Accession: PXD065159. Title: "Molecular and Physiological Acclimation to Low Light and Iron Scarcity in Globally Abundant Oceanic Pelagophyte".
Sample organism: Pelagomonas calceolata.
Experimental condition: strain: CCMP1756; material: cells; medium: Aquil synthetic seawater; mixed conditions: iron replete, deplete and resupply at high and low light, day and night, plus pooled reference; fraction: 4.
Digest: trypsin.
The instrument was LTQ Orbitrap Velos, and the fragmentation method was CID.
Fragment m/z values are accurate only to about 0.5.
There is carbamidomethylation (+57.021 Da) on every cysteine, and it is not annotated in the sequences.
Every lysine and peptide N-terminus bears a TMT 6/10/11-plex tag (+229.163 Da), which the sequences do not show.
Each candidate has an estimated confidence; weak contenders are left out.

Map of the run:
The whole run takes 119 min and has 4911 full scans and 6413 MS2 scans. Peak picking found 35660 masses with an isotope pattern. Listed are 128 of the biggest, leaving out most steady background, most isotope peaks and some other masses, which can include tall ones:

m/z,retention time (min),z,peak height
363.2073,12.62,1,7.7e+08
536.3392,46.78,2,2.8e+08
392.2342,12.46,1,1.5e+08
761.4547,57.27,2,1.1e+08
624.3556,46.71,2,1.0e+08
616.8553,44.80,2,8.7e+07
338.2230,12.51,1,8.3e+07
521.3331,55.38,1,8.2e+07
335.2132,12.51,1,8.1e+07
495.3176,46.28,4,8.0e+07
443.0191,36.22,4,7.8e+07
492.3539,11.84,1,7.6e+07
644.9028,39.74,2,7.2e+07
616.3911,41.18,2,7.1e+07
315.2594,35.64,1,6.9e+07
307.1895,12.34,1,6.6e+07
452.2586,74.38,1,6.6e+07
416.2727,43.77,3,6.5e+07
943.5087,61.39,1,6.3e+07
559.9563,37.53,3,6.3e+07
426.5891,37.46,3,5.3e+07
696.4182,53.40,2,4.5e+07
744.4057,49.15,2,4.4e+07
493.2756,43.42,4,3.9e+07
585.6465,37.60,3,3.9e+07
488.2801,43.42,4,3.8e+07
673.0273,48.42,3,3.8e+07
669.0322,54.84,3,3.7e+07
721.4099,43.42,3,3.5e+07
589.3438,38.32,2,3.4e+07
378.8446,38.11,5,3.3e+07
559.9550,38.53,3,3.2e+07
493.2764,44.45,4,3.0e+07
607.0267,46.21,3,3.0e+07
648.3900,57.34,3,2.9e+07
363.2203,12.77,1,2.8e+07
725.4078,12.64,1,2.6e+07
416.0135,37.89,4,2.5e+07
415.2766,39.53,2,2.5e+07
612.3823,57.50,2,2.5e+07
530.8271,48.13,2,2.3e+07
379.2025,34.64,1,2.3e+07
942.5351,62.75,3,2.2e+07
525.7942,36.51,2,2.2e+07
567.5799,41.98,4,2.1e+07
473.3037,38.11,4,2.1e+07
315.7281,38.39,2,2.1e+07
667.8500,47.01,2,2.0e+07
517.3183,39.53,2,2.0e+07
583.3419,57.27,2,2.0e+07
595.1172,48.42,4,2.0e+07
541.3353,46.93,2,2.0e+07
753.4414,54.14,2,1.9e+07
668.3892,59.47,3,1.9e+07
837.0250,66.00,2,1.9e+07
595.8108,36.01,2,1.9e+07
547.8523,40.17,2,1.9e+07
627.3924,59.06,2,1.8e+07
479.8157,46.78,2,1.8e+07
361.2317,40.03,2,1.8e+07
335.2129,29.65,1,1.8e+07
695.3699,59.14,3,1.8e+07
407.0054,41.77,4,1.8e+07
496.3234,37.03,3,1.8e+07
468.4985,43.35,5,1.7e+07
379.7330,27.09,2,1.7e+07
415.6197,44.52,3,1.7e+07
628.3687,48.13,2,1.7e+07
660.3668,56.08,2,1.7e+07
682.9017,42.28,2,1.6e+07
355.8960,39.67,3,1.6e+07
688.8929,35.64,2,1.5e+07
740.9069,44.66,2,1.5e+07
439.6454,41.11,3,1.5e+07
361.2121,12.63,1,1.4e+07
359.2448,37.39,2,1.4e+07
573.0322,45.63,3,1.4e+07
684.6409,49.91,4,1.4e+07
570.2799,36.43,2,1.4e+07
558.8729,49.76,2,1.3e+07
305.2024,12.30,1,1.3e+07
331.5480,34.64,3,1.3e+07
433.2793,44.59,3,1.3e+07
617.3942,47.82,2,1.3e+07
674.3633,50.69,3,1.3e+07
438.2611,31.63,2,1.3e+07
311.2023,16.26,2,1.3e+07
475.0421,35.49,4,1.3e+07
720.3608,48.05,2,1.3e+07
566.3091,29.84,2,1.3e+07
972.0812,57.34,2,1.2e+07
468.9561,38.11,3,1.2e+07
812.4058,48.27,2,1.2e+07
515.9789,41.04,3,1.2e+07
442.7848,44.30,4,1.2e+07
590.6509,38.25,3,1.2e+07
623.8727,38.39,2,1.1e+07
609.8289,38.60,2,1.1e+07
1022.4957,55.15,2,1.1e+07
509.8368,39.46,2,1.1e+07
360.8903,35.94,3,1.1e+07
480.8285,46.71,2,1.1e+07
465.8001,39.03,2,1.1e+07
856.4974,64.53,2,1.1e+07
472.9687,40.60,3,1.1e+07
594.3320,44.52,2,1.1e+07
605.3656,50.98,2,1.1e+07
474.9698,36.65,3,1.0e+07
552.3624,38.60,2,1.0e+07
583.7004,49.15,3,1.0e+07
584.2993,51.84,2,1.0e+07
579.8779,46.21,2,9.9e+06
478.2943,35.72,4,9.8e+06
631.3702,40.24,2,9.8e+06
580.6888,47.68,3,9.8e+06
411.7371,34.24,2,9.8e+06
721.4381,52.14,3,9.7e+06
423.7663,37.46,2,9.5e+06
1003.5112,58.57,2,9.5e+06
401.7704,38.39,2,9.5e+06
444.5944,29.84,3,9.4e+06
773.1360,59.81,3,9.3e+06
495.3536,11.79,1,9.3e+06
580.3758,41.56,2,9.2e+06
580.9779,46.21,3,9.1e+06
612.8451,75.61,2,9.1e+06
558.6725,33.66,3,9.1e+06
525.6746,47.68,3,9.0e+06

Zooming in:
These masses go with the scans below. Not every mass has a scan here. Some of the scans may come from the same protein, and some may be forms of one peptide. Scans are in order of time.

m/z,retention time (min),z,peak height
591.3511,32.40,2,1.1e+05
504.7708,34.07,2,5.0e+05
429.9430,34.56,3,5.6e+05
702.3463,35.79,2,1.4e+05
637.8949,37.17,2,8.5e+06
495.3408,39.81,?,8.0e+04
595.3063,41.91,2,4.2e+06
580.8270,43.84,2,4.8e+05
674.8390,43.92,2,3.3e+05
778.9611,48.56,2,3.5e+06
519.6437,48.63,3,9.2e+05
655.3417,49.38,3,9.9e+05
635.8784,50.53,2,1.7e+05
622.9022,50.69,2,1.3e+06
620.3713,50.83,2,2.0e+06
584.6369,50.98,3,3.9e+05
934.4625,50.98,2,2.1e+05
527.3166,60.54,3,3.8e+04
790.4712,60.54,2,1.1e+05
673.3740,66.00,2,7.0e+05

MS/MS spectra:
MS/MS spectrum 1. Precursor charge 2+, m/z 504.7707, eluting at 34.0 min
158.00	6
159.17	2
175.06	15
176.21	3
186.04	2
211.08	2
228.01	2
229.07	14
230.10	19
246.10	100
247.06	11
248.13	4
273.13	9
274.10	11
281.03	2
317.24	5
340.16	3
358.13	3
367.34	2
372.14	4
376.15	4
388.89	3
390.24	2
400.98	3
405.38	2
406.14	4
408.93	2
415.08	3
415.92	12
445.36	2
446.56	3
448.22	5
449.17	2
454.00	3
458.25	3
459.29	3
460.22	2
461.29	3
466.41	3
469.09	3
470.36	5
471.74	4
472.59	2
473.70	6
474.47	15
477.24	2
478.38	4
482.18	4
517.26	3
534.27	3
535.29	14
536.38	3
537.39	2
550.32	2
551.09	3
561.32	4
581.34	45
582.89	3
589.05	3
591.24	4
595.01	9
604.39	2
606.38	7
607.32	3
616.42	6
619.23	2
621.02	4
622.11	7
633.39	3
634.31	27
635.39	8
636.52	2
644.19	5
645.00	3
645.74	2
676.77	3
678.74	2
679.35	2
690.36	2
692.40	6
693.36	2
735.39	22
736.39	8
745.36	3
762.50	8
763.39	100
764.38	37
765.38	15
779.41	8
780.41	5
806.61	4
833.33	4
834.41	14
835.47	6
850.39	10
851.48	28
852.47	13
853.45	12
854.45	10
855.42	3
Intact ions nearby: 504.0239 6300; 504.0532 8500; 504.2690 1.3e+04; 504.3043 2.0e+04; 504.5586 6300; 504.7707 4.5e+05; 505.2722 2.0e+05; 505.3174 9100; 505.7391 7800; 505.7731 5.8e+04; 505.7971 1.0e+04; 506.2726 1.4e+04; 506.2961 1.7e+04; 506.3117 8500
Peak annotations: 246.10 [y2]; 763.39 [b5]; 764.38 [b5 isotope]; 634.31 [b4]; 735.39 [a5]; 175.06 [y1]; 834.41 [b6]; 229.07 [y2-NH3]; 535.29 [b3]; 635.39 [b4 isotope]; 835.47 [b6 isotope]; 692.40 [y6]; 448.22 [b2]; 317.24 [b1]; 561.32 [y5]; 517.26 [b3-H2O]; 536.38 [b3 isotope]; 358.13 [y3-NH3]; 745.36 [b5-H2O]; 693.36 [y6 isotope]
Rank 1: SMSVEAR
Estimated confidence: 0.98
Source protein: phosphoglycerate mutase (2,3-diphosphoglycerate-dependent) (PECAL_1P00690, A0A8J2S7S6)

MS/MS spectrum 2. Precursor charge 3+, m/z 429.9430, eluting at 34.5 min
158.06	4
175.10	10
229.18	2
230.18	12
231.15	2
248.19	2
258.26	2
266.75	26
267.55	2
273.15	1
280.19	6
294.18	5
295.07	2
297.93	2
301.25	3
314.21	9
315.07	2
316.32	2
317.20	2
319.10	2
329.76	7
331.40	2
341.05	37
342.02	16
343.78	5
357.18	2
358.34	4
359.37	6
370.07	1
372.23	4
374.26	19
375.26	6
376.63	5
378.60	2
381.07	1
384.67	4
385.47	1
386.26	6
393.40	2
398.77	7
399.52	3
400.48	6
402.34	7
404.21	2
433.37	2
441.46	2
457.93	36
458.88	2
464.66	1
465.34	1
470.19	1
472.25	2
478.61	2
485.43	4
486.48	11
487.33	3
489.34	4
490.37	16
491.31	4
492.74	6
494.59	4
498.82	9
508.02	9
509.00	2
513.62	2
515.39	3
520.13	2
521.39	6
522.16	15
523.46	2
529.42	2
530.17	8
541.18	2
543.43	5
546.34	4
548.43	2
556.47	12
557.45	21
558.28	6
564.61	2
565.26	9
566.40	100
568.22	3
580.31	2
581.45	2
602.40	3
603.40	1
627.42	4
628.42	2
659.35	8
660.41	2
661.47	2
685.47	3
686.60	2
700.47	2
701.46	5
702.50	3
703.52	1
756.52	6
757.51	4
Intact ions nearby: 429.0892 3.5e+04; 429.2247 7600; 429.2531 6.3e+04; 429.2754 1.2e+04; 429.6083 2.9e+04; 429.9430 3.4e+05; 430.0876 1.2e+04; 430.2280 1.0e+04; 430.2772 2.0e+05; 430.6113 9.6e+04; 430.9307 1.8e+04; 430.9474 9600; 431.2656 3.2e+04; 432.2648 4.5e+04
Peak annotations: 457.93 [b4++]; 557.45 [b7++]; 374.26 [y4]; 522.16 [b6++]; 486.48 [b5++]; 175.10 [y1]; 375.26 [y4 isotope]; 701.46 [y7]; 489.34 [y5]; 602.40 [y6]; 702.50 [y7 isotope]; 603.40 [y6 isotope]
Rank 1: KVIDGAAR
Estimated confidence: 0.99
Source protein: PARP-type domain-containing protein (PECAL_1P29730, A0A8J2SAB5)

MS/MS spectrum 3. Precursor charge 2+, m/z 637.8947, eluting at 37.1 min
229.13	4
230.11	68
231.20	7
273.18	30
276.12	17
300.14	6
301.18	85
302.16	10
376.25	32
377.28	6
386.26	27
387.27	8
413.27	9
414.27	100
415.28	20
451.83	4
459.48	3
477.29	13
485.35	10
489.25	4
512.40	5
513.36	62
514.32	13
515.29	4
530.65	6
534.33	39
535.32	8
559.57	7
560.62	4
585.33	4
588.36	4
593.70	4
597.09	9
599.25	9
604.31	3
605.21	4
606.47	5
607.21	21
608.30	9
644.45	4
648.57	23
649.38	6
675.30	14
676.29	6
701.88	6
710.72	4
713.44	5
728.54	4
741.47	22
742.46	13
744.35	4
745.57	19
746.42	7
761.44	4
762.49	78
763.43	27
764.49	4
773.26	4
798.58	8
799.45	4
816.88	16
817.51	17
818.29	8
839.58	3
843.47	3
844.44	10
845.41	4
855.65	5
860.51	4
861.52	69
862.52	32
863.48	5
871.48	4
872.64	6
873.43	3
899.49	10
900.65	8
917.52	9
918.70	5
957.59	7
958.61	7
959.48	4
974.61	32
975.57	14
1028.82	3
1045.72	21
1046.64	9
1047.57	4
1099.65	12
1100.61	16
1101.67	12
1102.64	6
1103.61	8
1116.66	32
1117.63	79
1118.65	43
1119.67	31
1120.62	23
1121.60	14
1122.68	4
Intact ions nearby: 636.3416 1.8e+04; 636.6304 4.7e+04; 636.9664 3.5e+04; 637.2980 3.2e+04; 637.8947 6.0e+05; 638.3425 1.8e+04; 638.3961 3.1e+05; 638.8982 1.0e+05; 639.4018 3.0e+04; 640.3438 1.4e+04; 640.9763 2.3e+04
Peak annotations: 414.27 [b2]; 301.18 [b1]; 762.49 [y5]; 861.52 [y6]; 513.36 [b3]; 534.33 [y3]; 862.52 [y6 isotope]; 974.61 [y7]; 376.25 [y1]; 273.18 [a1]; 763.43 [y5 isotope]; 386.26 [a2]; 741.47 [b5]; 415.28 [b2 isotope]; 975.57 [y7 isotope]; 477.29 [y2]; 514.32 [b3 isotope]; 742.46 [b5 isotope]; 485.35 [a3]; 844.44 [y6-NH3]; 899.49 [b7]; 535.32 [y3 isotope]; 798.58 [b6]; 957.59 [y7-NH3]; 377.28 [y1 isotope]; 713.44 [a5]; 871.48 [a7]; 845.41 [y6-NH3 isotope]; 744.35 [y5-H2O]; 799.45 [b6 isotope]; 843.47 [y6-H2O]
Rank 1: AIVNNGTK
Estimated confidence: 0.99
Source protein: Mitochondrial carrier protein (PCAL00307_LOCUS3813, A0A7S4E449)

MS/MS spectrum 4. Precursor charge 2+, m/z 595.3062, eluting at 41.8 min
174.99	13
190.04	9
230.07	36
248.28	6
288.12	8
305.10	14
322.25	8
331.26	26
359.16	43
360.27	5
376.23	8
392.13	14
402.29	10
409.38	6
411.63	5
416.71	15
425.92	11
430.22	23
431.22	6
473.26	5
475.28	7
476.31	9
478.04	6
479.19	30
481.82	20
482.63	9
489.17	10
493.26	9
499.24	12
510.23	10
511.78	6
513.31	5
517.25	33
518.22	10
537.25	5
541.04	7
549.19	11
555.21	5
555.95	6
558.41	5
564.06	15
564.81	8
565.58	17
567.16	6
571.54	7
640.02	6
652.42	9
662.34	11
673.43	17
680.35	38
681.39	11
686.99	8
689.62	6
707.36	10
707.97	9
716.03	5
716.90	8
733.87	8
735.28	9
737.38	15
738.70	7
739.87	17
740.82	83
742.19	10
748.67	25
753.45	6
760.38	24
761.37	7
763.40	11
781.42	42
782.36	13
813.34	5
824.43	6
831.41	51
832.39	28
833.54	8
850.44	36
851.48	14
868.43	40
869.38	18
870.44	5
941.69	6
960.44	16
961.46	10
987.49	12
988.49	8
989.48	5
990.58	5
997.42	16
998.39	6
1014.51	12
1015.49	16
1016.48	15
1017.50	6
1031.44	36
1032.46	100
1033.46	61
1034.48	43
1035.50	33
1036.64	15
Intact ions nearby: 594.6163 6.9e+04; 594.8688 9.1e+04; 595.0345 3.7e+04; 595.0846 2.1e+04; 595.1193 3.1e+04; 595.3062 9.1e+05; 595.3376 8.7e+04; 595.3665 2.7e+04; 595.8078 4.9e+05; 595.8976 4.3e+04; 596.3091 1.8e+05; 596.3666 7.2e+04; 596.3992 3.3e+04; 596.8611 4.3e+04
Peak annotations: 831.41 [y7]; 359.16 [b1]; 781.42 [b5]; 868.43 [b6]; 680.35 [b4]; 850.44 [b6-H2O]; 517.25 [b3]; 832.39 [y7 isotope]; 331.26 [a1]; 760.38 [y6]; 430.22 [b2]; 869.38 [b6 isotope]; 673.43 [y5]; 1015.49 [b7]; 997.42 [b7-H2O]; 851.48 [b6-H2O isotope]; 174.99 [y1]; 782.36 [b5 isotope]; 499.24 [b3-H2O]; 987.49 [a7]; 662.34 [b4-H2O]; 681.39 [b4 isotope]; 763.40 [b5-H2O]; 402.29 [a2]; 510.23 [y4]; 518.22 [b3 isotope]; 493.26 [y4-NH3]; 322.25 [y2]; 761.37 [y6 isotope]; 753.45 [a5]; 998.39 [b7-H2O isotope]; 431.22 [b2 isotope]; 813.34 [y7-H2O]; 360.27 [b1 isotope]
Rank 1: EASYTSFR
Estimated confidence: 0.99
Source protein: Mitochondrial carrier protein (PCAL00307_LOCUS3813, A0A7S4E449)

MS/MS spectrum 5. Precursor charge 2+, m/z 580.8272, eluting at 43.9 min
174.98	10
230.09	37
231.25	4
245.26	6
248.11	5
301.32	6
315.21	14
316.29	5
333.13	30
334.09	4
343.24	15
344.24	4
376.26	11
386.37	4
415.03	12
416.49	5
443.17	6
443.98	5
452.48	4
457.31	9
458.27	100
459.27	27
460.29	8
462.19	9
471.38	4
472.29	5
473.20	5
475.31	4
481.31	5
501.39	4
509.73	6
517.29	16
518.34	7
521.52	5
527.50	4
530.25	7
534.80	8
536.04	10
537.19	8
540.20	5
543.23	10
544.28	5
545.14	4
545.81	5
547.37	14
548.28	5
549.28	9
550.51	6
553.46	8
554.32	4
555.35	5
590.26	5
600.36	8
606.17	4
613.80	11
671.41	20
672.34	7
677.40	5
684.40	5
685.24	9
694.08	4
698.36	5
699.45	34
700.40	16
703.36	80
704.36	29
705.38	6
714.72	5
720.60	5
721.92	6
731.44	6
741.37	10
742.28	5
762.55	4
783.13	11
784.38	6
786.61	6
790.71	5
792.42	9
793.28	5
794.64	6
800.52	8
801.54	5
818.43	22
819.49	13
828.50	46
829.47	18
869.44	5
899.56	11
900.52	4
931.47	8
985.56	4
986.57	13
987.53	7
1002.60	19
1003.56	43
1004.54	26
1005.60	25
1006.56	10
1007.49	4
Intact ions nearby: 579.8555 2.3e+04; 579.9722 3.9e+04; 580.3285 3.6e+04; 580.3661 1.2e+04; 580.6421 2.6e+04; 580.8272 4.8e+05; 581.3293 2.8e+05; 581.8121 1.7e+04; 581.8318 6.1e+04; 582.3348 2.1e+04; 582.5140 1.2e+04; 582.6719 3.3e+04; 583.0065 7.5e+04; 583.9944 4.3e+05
Peak annotations: 458.27 [b2]; 703.36 [y6]; 828.50 [b5]; 699.45 [b4]; 333.13 [y3]; 704.36 [y6 isotope]; 459.27 [b2 isotope]; 818.43 [y7]; 671.41 [a4]; 829.47 [b5 isotope]; 700.40 [b4 isotope]; 343.24 [b1]; 315.21 [a1 or y3-H2O]; 819.49 [y7 isotope]; 986.57 [b7]; 899.56 [b6]; 462.19 [y4]; 553.46 [b3-H2O]; 987.53 [b7 isotope]; 590.26 [y5]; 900.52 [b6 isotope]
Rank 1: IDIQEASR
Estimated confidence: 0.99
Source protein: Ketoreductase domain-containing protein (PCAL00307_LOCUS21119, A0A7S4A722)

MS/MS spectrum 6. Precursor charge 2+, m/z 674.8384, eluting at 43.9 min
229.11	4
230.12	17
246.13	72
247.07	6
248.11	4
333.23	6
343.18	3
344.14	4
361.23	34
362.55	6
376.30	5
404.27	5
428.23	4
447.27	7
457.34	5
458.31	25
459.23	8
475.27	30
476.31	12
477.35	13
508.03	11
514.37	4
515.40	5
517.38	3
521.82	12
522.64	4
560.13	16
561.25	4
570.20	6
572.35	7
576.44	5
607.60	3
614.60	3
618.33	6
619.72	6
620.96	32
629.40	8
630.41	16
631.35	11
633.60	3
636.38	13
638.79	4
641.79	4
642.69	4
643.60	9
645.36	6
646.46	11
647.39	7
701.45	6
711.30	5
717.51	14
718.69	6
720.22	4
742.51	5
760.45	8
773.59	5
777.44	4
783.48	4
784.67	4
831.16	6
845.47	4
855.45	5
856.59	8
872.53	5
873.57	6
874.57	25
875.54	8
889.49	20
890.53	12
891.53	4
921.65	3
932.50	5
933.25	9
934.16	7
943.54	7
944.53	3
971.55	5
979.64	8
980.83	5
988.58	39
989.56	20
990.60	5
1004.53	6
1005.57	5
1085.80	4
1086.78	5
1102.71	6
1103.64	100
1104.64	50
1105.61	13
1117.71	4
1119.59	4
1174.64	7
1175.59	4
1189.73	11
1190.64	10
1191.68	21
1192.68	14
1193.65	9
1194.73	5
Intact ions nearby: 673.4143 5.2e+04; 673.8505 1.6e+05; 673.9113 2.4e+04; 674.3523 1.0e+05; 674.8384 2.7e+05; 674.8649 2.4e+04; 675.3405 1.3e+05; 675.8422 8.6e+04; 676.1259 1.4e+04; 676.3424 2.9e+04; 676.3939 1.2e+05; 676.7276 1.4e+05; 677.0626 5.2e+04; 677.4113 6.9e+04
Peak annotations: 1103.64 [b8]; 246.13 [y2]; 1104.64 [b8 isotope]; 988.58 [y9]; 361.23 [y3]; 475.27 [b2]; 458.31 [b2-NH3 or y4-H2O]; 874.57 [y8]; 989.56 [y9 isotope]; 476.31 [y4]; 856.59 [b6-NH3 or y8-H2O]; 875.54 [y8 isotope]; 1174.64 [b9]; 447.27 [a2]; 333.23 [a1]; 645.36 [a4]; 873.57 [b6]; 457.34 [b2-H2O]; 742.51 [b5-H2O]; 855.45 [b6-H2O]; 1175.59 [b9 isotope]; 777.44 [y7]
Rank 1: MNPTSLDDAR
Estimated confidence: 0.90
Source protein: Triosephosphate isomerase (PCAL00307_LOCUS16104, A0A7S4A1D2)

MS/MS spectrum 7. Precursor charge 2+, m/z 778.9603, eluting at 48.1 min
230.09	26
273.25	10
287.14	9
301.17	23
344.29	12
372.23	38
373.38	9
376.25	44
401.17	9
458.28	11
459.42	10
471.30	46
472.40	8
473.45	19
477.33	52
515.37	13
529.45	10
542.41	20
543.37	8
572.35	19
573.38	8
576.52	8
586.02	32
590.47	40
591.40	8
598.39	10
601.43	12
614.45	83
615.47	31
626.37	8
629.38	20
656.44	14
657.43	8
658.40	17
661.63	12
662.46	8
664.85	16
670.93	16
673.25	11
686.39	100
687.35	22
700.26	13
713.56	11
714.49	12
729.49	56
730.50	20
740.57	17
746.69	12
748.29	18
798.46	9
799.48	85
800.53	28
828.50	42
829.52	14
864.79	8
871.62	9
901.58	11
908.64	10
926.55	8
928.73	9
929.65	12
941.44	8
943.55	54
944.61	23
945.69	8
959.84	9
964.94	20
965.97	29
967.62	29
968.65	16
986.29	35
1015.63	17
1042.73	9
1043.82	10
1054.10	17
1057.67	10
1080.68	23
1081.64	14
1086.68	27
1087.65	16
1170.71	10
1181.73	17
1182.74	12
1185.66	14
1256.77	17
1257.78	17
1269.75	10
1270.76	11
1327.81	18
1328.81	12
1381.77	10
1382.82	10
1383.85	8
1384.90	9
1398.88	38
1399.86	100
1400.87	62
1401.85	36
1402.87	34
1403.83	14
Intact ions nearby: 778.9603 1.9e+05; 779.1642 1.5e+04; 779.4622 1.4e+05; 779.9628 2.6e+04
Peak annotations: 686.39 [b8]; 799.48 [b9]; 477.33 [y2]; 376.25 [y1]; 590.47 [y3]; 967.62 [b11 or y8-H2O]; 800.53 [b9 isotope]; 1080.68 [b12]; 687.35 [b8 isotope]; 629.38 [b7]; 572.35 [b6]; 740.57 [y5-H2O]; 1181.73 [b13]; 1081.64 [b12 isotope]; 515.37 [b5]; 344.29 [b2]; 1182.74 [b13 isotope]; 661.63 [y4]; 1270.76 [y13]; 458.28 [b4]; 928.73 [y7]; 1042.73 [y9]; 287.14 [b1]; 871.62 [y6]; 401.17 [b3]; 591.40 [y3 isotope]
Rank 1: GGGGGGGGLPALTK
Estimated confidence: 0.99
Source protein: plastoquinol--plastocyanin reductase (PCAL00307_LOCUS5204, A0A7S3ZPL7)

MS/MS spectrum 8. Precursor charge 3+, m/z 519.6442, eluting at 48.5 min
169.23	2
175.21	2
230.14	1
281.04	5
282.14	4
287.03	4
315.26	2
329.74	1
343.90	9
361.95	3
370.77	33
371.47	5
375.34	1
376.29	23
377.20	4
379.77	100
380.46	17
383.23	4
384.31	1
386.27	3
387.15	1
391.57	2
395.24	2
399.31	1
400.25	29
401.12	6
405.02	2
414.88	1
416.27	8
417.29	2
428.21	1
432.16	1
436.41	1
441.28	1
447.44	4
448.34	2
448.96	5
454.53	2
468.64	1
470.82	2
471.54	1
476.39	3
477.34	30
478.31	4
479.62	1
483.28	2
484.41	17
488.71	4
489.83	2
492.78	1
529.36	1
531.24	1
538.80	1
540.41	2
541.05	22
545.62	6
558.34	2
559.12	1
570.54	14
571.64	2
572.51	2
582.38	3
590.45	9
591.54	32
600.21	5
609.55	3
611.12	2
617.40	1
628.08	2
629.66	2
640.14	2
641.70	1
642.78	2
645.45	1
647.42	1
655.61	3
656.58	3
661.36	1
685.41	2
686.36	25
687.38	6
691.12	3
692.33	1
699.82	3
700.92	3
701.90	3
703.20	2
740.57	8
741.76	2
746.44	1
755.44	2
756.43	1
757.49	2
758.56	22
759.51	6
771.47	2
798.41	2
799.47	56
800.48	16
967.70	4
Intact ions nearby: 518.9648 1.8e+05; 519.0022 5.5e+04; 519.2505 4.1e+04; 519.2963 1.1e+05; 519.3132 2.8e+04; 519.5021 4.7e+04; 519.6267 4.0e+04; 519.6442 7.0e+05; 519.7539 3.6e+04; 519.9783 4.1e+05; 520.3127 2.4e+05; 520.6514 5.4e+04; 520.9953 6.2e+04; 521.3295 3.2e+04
The same neutral mass as scan 7, in a different charge state and at about the same time. Recurring here: that scan's b8, b9, y1, y2 and y3.
Peak annotations: 379.77 [y5++]; 799.47 [b9]; 591.54 [b13++]; 477.34 [y2]; 400.25 [b9++]; 686.36 [b8]; 376.29 [y1]; 758.56 [y5]; 541.05 [b12++]; 484.41 [b11++ or y8-H2O++]; 800.48 [b9 isotope]; 590.45 [y3]; 343.90 [b8++]; 740.57 [y5-H2O]; 759.51 [y5 isotope]; 687.38 [b8 isotope]; 448.96 [b10++]; 383.23 [b3-H2O]; 478.31 [y2 isotope]; 377.20 [y1 isotope]; 582.38 [b13-H2O++]; 741.76 [y5-H2O isotope]; 315.26 [b7++]; 384.31 [b3-H2O isotope]
Rank 1: GGGGGGGGLPALTK
Estimated confidence: 0.99
Source protein: plastoquinol--plastocyanin reductase (PCAL00307_LOCUS5204, A0A7S3ZPL7)

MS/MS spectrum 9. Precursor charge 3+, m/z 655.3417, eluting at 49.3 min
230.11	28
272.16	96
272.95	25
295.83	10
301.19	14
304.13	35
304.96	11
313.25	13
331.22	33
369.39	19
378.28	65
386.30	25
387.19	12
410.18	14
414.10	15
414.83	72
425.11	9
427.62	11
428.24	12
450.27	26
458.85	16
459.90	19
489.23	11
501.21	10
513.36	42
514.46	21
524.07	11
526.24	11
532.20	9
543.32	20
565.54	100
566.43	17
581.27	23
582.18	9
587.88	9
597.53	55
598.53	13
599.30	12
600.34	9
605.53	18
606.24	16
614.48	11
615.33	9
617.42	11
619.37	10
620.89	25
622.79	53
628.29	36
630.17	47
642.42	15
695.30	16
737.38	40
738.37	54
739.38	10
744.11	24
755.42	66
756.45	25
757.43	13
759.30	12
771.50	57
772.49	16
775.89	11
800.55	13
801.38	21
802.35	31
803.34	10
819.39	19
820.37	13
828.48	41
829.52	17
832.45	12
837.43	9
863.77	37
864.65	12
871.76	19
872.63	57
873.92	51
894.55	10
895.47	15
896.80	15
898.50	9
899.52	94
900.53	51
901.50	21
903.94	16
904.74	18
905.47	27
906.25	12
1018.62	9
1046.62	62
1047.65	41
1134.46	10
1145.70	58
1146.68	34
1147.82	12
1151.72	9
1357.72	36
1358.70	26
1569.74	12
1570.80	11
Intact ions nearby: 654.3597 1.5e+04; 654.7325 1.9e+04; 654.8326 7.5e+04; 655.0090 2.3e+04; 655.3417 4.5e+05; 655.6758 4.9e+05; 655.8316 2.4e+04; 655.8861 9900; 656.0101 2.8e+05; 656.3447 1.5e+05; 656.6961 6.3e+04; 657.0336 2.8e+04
Peak annotations: 899.52 [b7]; 1046.62 [b8]; 1145.70 [b9]; 771.50 [b5]; 597.53 [y10++]; 900.53 [b7 isotope]; 513.36 [b3]; 1047.65 [b8 isotope]; 828.48 [b6]; 1357.72 [b11]; 304.13 [y4++]; 1146.68 [b9 isotope]; 331.22 [y2]; 802.35 [y6-NH3]; 1358.70 [b11 isotope]; 450.27 [b7++]; 386.30 [a2]; 744.11 [b12-H2O++]; 801.38 [y6-H2O]; 459.90 [y7++]; 819.39 [y6]; 829.52 [b6 isotope]; 772.49 [b5 isotope]; 642.42 [b4]; 895.47 [b14++]; 410.18 [y6++]; 301.19 [b1]; 313.25 [y2-H2O]; 832.45 [y14++]; 524.07 [b8++]; 775.89 [y13++]; 803.34 [y6-NH3 isotope]
Rank 1: ALVEEGAFVPDM[Oxidation]ERR
Estimated confidence: 0.99
Source protein: plastoquinol--plastocyanin reductase (PCAL00307_LOCUS5204, A0A7S3ZPL7)

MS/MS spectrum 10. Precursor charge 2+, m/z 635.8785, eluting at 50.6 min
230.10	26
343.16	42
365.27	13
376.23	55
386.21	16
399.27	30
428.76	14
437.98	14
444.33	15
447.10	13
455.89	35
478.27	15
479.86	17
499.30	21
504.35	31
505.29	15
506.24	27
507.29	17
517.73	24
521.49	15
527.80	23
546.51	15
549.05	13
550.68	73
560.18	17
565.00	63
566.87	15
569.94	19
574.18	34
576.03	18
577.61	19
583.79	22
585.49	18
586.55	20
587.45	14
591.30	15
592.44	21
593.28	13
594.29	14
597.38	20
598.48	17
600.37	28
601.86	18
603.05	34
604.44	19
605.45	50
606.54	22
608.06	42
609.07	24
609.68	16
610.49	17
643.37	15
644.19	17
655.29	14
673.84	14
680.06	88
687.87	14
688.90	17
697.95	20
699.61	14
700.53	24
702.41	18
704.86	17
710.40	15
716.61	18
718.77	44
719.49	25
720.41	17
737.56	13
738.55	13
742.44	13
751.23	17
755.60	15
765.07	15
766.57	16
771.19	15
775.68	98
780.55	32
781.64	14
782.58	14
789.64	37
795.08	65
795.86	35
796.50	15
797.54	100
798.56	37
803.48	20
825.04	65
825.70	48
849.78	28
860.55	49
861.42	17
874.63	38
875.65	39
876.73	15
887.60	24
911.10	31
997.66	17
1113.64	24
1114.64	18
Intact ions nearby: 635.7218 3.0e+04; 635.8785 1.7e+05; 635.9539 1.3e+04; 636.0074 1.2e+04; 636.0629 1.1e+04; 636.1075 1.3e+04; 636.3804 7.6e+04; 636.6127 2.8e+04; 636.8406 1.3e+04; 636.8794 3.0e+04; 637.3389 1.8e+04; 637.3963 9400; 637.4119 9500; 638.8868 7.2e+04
Peak annotations: -
Rank 1: no reliable match

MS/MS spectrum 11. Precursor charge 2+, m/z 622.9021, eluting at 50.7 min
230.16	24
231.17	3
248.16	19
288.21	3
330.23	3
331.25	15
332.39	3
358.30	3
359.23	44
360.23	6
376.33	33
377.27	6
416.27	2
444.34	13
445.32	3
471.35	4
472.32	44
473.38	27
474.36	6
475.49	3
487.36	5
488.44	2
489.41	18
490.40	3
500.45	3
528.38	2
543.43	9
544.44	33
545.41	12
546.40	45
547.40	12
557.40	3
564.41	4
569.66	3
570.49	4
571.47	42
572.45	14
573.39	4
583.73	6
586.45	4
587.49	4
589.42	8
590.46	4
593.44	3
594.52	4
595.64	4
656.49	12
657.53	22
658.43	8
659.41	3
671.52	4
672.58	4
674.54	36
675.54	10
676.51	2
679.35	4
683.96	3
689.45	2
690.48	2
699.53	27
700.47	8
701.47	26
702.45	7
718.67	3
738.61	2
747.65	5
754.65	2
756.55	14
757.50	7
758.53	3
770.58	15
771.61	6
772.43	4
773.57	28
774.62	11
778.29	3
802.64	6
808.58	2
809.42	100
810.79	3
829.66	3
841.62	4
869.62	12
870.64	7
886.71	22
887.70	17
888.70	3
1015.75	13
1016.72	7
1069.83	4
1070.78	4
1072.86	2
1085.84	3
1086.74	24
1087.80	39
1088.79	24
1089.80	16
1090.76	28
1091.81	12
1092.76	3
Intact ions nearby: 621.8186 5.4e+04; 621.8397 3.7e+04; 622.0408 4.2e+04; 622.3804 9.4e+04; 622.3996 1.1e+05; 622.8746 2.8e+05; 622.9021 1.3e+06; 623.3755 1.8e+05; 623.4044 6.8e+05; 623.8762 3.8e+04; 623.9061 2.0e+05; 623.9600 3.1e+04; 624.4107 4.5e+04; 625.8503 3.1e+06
Peak annotations: 546.40 [y3]; 359.23 [b1]; 472.32 [b2]; 571.47 [b3]; 674.54 [y4]; 376.33 [y1]; 773.57 [y5]; 699.53 [b4]; 886.71 [y6]; 657.53 [y4-NH3]; 489.41 [y2]; 331.25 [a1]; 756.55 [b5 or y5-NH3]; 572.45 [b3 isotope]; 444.34 [a2]; 547.40 [y3 isotope]; 656.49 [y4-H2O]; 869.62 [b6]; 774.62 [y5 isotope]; 675.54 [y4 isotope]; 543.43 [a3]; 700.47 [b4 isotope]; 658.43 [y4-NH3 isotope]; 870.64 [b6 isotope]; 377.27 [y1 isotope]; 360.23 [b1 isotope]; 671.52 [a4]; 841.62 [a6]; 358.30 [y1-H2O]; 490.40 [y2 isotope]; 528.38 [y3-H2O]
Rank 1: ELVQGLK
Estimated confidence: 0.99
Source protein: plastoquinol--plastocyanin reductase (PCAL00307_LOCUS5204, A0A7S3ZPL7)

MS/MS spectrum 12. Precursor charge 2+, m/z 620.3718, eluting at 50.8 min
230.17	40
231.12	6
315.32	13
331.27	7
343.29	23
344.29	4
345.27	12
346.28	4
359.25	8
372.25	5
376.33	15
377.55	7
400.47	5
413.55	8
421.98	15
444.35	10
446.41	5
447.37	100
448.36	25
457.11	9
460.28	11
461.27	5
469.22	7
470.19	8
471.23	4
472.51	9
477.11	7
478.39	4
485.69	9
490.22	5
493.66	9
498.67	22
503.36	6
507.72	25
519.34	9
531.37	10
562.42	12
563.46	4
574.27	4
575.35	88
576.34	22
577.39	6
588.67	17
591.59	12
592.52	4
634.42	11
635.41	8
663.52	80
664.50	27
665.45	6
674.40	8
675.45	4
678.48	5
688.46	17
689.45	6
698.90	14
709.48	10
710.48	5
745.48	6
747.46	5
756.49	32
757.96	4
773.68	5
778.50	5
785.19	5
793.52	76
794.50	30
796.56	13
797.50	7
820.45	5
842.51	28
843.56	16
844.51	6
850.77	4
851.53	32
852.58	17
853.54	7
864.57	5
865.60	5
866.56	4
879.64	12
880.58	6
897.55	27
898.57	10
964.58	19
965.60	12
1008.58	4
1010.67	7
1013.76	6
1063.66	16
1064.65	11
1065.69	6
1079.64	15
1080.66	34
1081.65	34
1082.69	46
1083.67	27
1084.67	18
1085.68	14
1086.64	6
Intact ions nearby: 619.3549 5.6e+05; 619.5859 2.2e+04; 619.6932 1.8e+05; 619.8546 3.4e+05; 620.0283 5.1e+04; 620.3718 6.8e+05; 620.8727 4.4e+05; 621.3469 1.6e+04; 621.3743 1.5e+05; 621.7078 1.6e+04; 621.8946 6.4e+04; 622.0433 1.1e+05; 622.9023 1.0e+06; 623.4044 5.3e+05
Peak annotations: 447.37 [y2]; 793.52 [b5]; 794.50 [b5 isotope]; 897.55 [y6]; 448.36 [y2 isotope]; 343.29 [b1]; 376.33 [y1]; 796.56 [y5]; 315.32 [a1]; 562.42 [y3]; 444.35 [b2]; 898.57 [y6 isotope]; 531.37 [b3]; 709.48 [y4]; 359.25 [y1-NH3]; 797.50 [y5 isotope]; 503.36 [a3]; 864.57 [b6]; 710.48 [y4 isotope]; 778.50 [y5-H2O]; 678.48 [b4]; 563.46 [y3 isotope]
Rank 1: LTSFDAK
Estimated confidence: 0.90
Source protein: Large ribosomal subunit protein bL12 C-terminal domain-containing protein (PECAL_4P22490, A0A8J2X4X0)

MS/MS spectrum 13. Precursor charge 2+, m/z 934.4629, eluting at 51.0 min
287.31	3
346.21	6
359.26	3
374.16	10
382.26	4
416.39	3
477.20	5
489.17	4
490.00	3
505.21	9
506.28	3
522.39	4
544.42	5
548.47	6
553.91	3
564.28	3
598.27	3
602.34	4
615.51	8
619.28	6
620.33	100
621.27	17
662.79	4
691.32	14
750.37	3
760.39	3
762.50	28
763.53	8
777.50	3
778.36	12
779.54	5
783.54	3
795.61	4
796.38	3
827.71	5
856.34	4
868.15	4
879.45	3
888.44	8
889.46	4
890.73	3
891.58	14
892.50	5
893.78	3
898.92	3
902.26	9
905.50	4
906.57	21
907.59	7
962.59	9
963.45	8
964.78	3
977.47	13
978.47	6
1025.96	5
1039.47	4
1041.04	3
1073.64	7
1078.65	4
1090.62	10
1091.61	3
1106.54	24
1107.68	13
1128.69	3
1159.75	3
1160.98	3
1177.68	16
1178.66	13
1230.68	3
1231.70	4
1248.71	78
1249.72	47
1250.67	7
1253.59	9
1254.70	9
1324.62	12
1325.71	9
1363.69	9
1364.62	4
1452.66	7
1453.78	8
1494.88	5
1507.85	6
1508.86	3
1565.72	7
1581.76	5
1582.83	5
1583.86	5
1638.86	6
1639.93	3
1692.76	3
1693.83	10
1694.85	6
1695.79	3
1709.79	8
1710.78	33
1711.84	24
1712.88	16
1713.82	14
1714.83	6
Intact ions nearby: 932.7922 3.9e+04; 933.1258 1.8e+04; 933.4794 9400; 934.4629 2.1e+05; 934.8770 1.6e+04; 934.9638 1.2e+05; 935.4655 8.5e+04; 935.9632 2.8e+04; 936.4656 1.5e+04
Peak annotations: 620.33 [b4]; 1248.71 [y11]; 1249.72 [y11 isotope]; 762.50 [y6]; 1106.54 [b9]; 906.57 [b7]; 621.27 [b4 isotope]; 1177.68 [y10]; 891.58 [y7]; 691.32 [b5]; 1178.66 [y10 isotope]; 977.47 [b8]; 1107.68 [b9 isotope]; 1324.62 [b11]; 778.36 [b6]; 1693.83 [b14]; 1090.62 [y9]; 374.16 [b2]; 962.59 [y8]; 1325.71 [b11 isotope]; 1253.59 [b10]; 1254.70 [b10 isotope]; 505.21 [b3]; 1363.69 [y12]; 763.53 [y6 isotope]; 1453.78 [b12 isotope]; 615.51 [y5]; 888.44 [b7-H2O]; 1452.66 [b12]; 907.59 [b7 isotope]; 1565.72 [b13]; 1073.64 [y9-NH3]; 346.21 [a2]; 978.47 [b8 isotope]; 1694.85 [b14 isotope]; 1494.88 [y13]; 1582.83 [y14 isotope]; 779.54 [b6 isotope]; 892.50 [y7 isotope]; 1581.76 [y14]; 544.42 [y4]; 1231.70 [y11-NH3]; 602.34 [b4-H2O]; 1364.62 [y12 isotope]; 506.28 [b3 isotope]; 760.39 [b6-H2O]; 416.39 [y3]; 287.31 [b1]; 1230.68 [y11-H2O]; 1091.61 [y9 isotope]; 750.37 [a6]
Rank 1: GSMDASQAEFAQLQR
Estimated confidence: 0.99
Source protein: ODAD1 central coiled coil region domain-containing protein (PCAL00307_LOCUS11258, A0A7S3ZW21)

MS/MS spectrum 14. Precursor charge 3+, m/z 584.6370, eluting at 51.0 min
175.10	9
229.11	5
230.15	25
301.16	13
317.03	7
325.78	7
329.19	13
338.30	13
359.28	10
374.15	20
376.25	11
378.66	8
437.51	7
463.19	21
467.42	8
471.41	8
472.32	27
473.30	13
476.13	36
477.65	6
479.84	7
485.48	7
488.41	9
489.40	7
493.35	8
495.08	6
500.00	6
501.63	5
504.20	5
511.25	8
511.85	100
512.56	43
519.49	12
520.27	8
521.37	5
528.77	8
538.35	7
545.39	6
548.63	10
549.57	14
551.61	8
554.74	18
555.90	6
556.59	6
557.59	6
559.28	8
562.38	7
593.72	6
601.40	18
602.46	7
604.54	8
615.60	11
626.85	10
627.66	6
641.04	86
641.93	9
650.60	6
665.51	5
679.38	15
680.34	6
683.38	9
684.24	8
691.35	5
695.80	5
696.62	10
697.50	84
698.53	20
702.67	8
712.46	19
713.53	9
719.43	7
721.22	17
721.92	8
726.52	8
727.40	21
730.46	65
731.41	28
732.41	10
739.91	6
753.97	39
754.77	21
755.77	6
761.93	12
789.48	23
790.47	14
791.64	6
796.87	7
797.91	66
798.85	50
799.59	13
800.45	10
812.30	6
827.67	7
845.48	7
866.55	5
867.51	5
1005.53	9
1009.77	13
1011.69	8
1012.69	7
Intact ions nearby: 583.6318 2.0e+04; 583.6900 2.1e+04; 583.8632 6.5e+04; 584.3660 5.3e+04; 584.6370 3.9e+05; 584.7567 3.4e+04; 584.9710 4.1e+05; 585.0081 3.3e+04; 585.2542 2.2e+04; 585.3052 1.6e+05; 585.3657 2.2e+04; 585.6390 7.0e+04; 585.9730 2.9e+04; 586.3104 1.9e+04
Peak annotations: 511.85 [b6++]; 641.04 [b8++]; 697.50 [b9++]; 730.46 [y6]; 753.97 [b10++]; 476.13 [b2]; 731.41 [y6 isotope]; 472.32 [y4]; 789.48 [b11++]; 374.15 [b4++]; 712.46 [y11++]; 601.40 [y5]; 329.19 [b1]; 301.16 [a1 or y5++]; 359.28 [y3]; 175.10 [y1]; 1005.53 [y8]; 845.48 [y7]; 602.46 [y5 isotope]
Rank 1: VFRDCDEELLAR
Estimated confidence: 0.99
Source protein: TauD/TfdA-like domain-containing protein (PCAL00307_LOCUS7449, A0A7S3ZRZ9)

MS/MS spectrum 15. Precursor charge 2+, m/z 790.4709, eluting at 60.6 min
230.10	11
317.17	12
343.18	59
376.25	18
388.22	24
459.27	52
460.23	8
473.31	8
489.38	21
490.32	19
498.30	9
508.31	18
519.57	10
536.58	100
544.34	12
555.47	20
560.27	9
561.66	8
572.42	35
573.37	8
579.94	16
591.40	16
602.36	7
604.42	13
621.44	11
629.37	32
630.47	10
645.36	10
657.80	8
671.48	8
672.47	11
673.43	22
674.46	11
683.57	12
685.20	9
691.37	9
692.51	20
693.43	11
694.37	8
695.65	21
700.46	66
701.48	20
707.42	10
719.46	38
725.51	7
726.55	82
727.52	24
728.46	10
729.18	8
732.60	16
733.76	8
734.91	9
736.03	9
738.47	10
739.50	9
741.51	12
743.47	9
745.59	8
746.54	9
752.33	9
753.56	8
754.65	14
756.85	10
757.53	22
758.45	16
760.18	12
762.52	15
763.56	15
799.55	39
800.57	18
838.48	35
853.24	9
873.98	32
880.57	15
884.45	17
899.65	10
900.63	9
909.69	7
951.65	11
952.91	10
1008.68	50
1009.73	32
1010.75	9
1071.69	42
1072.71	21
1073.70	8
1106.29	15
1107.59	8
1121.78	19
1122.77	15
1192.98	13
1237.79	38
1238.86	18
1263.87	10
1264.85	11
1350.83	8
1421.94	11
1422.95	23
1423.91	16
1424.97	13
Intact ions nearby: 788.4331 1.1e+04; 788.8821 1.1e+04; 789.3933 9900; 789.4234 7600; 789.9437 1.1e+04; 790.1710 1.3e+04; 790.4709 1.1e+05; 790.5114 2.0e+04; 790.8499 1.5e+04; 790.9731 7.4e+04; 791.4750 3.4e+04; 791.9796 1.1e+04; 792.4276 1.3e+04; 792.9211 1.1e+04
Peak annotations: 700.46 [b6]; 343.18 [y3]; 459.27 [b3]; 1008.68 [y10]; 799.55 [b7]; 1237.79 [b11]; 572.42 [b4]; 629.37 [b5]; 388.22 [b2]; 701.48 [b6 isotope]; 1121.78 [y11]; 800.57 [b7 isotope]; 1238.86 [b11 isotope]; 880.57 [y8]; 544.34 [a4]; 317.17 [b1]; 672.47 [a6]; 951.65 [y9]; 630.47 [b5 isotope]; 1263.87 [y13]; 561.66 [y11++]; 460.23 [b3 isotope]; 573.37 [b4 isotope]
Rank 1: SAALGAVPLLDAPR
Estimated confidence: 0.99
Source protein: PH domain-containing protein (PECAL_2P20540, A0A8J2SCF7)

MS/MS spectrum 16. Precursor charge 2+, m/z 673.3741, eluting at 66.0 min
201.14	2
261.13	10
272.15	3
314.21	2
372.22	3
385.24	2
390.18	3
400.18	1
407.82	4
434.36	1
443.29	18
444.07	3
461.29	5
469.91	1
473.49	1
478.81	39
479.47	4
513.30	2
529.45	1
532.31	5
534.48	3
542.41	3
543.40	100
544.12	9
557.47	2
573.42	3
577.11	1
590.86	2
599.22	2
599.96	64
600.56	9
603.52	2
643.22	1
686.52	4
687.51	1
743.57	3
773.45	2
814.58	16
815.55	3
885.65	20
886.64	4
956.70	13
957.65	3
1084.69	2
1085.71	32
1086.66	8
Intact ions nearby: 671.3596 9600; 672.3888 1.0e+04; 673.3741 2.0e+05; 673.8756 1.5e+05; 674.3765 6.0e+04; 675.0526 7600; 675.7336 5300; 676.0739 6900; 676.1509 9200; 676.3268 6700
Peak annotations: 1085.71 [b9]; 885.65 [b7]; 443.29 [y4-H2O]; 814.58 [b6]; 956.70 [b8]; 261.13 [y2]; 1086.66 [b9 isotope]; 532.31 [y5]; 461.29 [y4]; 686.52 [b4]; 886.64 [b7 isotope]; 573.42 [b3]; 957.65 [b8 isotope]; 390.18 [y3]; 743.57 [b5]; 815.55 [b6 isotope]; 372.22 [y3-H2O]; 687.51 [b4 isotope]
Rank 1: LTELGAAAELE
Estimated confidence: 0.99
Source protein: Large ribosomal subunit protein bL12 C-terminal domain-containing protein (PECAL_4P22490, A0A8J2X4X0)

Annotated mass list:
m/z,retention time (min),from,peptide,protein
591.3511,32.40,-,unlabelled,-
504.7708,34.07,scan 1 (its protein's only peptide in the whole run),SMSVEAR,"phosphoglycerate mutase (2,3-diphosphoglycerate-dependent) (A0A8J2S7S6) (rests on one peptide)"
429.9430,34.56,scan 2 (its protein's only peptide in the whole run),KVIDGAAR,PARP-type domain-containing protein (A0A8J2SAB5) (rests on one peptide)
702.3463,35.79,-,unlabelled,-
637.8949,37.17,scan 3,AIVNNGTK,Mitochondrial carrier protein (A0A7S4E449)
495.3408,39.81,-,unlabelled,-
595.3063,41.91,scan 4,EASYTSFR,Mitochondrial carrier protein (A0A7S4E449)
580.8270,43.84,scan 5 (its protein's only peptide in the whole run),IDIQEASR,Ketoreductase domain-containing protein (A0A7S4A722) (rests on one peptide)
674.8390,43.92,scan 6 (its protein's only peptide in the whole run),MNPTSLDDAR,Triosephosphate isomerase (A0A7S4A1D2) (rests on one peptide)
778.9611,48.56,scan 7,GGGGGGGGLPALTK,plastoquinol--plastocyanin reductase (A0A7S3ZPL7)
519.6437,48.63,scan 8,GGGGGGGGLPALTK,plastoquinol--plastocyanin reductase (A0A7S3ZPL7)
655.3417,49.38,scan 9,ALVEEGAFVPDM[Oxidation]ERR,plastoquinol--plastocyanin reductase (A0A7S3ZPL7)
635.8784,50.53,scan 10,unlabelled,-
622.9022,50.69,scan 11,ELVQGLK,plastoquinol--plastocyanin reductase (A0A7S3ZPL7)
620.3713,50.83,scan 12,LTSFDAK,Large ribosomal subunit protein bL12 C-terminal domain-containing protein (A0A8J2X4X0)
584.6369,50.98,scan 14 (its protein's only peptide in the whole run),VFRDCDEELLAR,TauD/TfdA-like domain-containing protein (A0A7S3ZRZ9) (rests on one peptide)
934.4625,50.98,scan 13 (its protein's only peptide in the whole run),GSMDASQAEFAQLQR,ODAD1 central coiled coil region domain-containing protein (A0A7S3ZW21) (rests on one peptide)
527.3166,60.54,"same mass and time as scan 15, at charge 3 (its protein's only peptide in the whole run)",SAALGAVPLLDAPR,PH domain-containing protein (A0A8J2SCF7) (rests on one peptide)
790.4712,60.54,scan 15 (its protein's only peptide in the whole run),SAALGAVPLLDAPR,PH domain-containing protein (A0A8J2SCF7) (rests on one peptide)
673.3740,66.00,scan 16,LTELGAAAELE,Large ribosomal subunit protein bL12 C-terminal domain-containing protein (A0A8J2X4X0)

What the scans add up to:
- Scans 3 and 4: 2 peptides of Mitochondrial carrier protein (PCAL00307_LOCUS3813, A0A7S4E449). These scans cover residues 101-108 and 192-199 of its 314 residues.
- Scans 7, 8, 9 and 11: 3 peptides of plastoquinol--plastocyanin reductase (PCAL00307_LOCUS5204, A0A7S3ZPL7). These scans cover residues 53-67, 98-111 and 131-137 of its 231 residues.
- Scans 12 and 16: 2 peptides of Large ribosomal subunit protein bL12 C-terminal domain-containing protein (PECAL_4P22490, A0A8J2X4X0). These scans cover residues 104-110 and 157-167 of its 167 residues.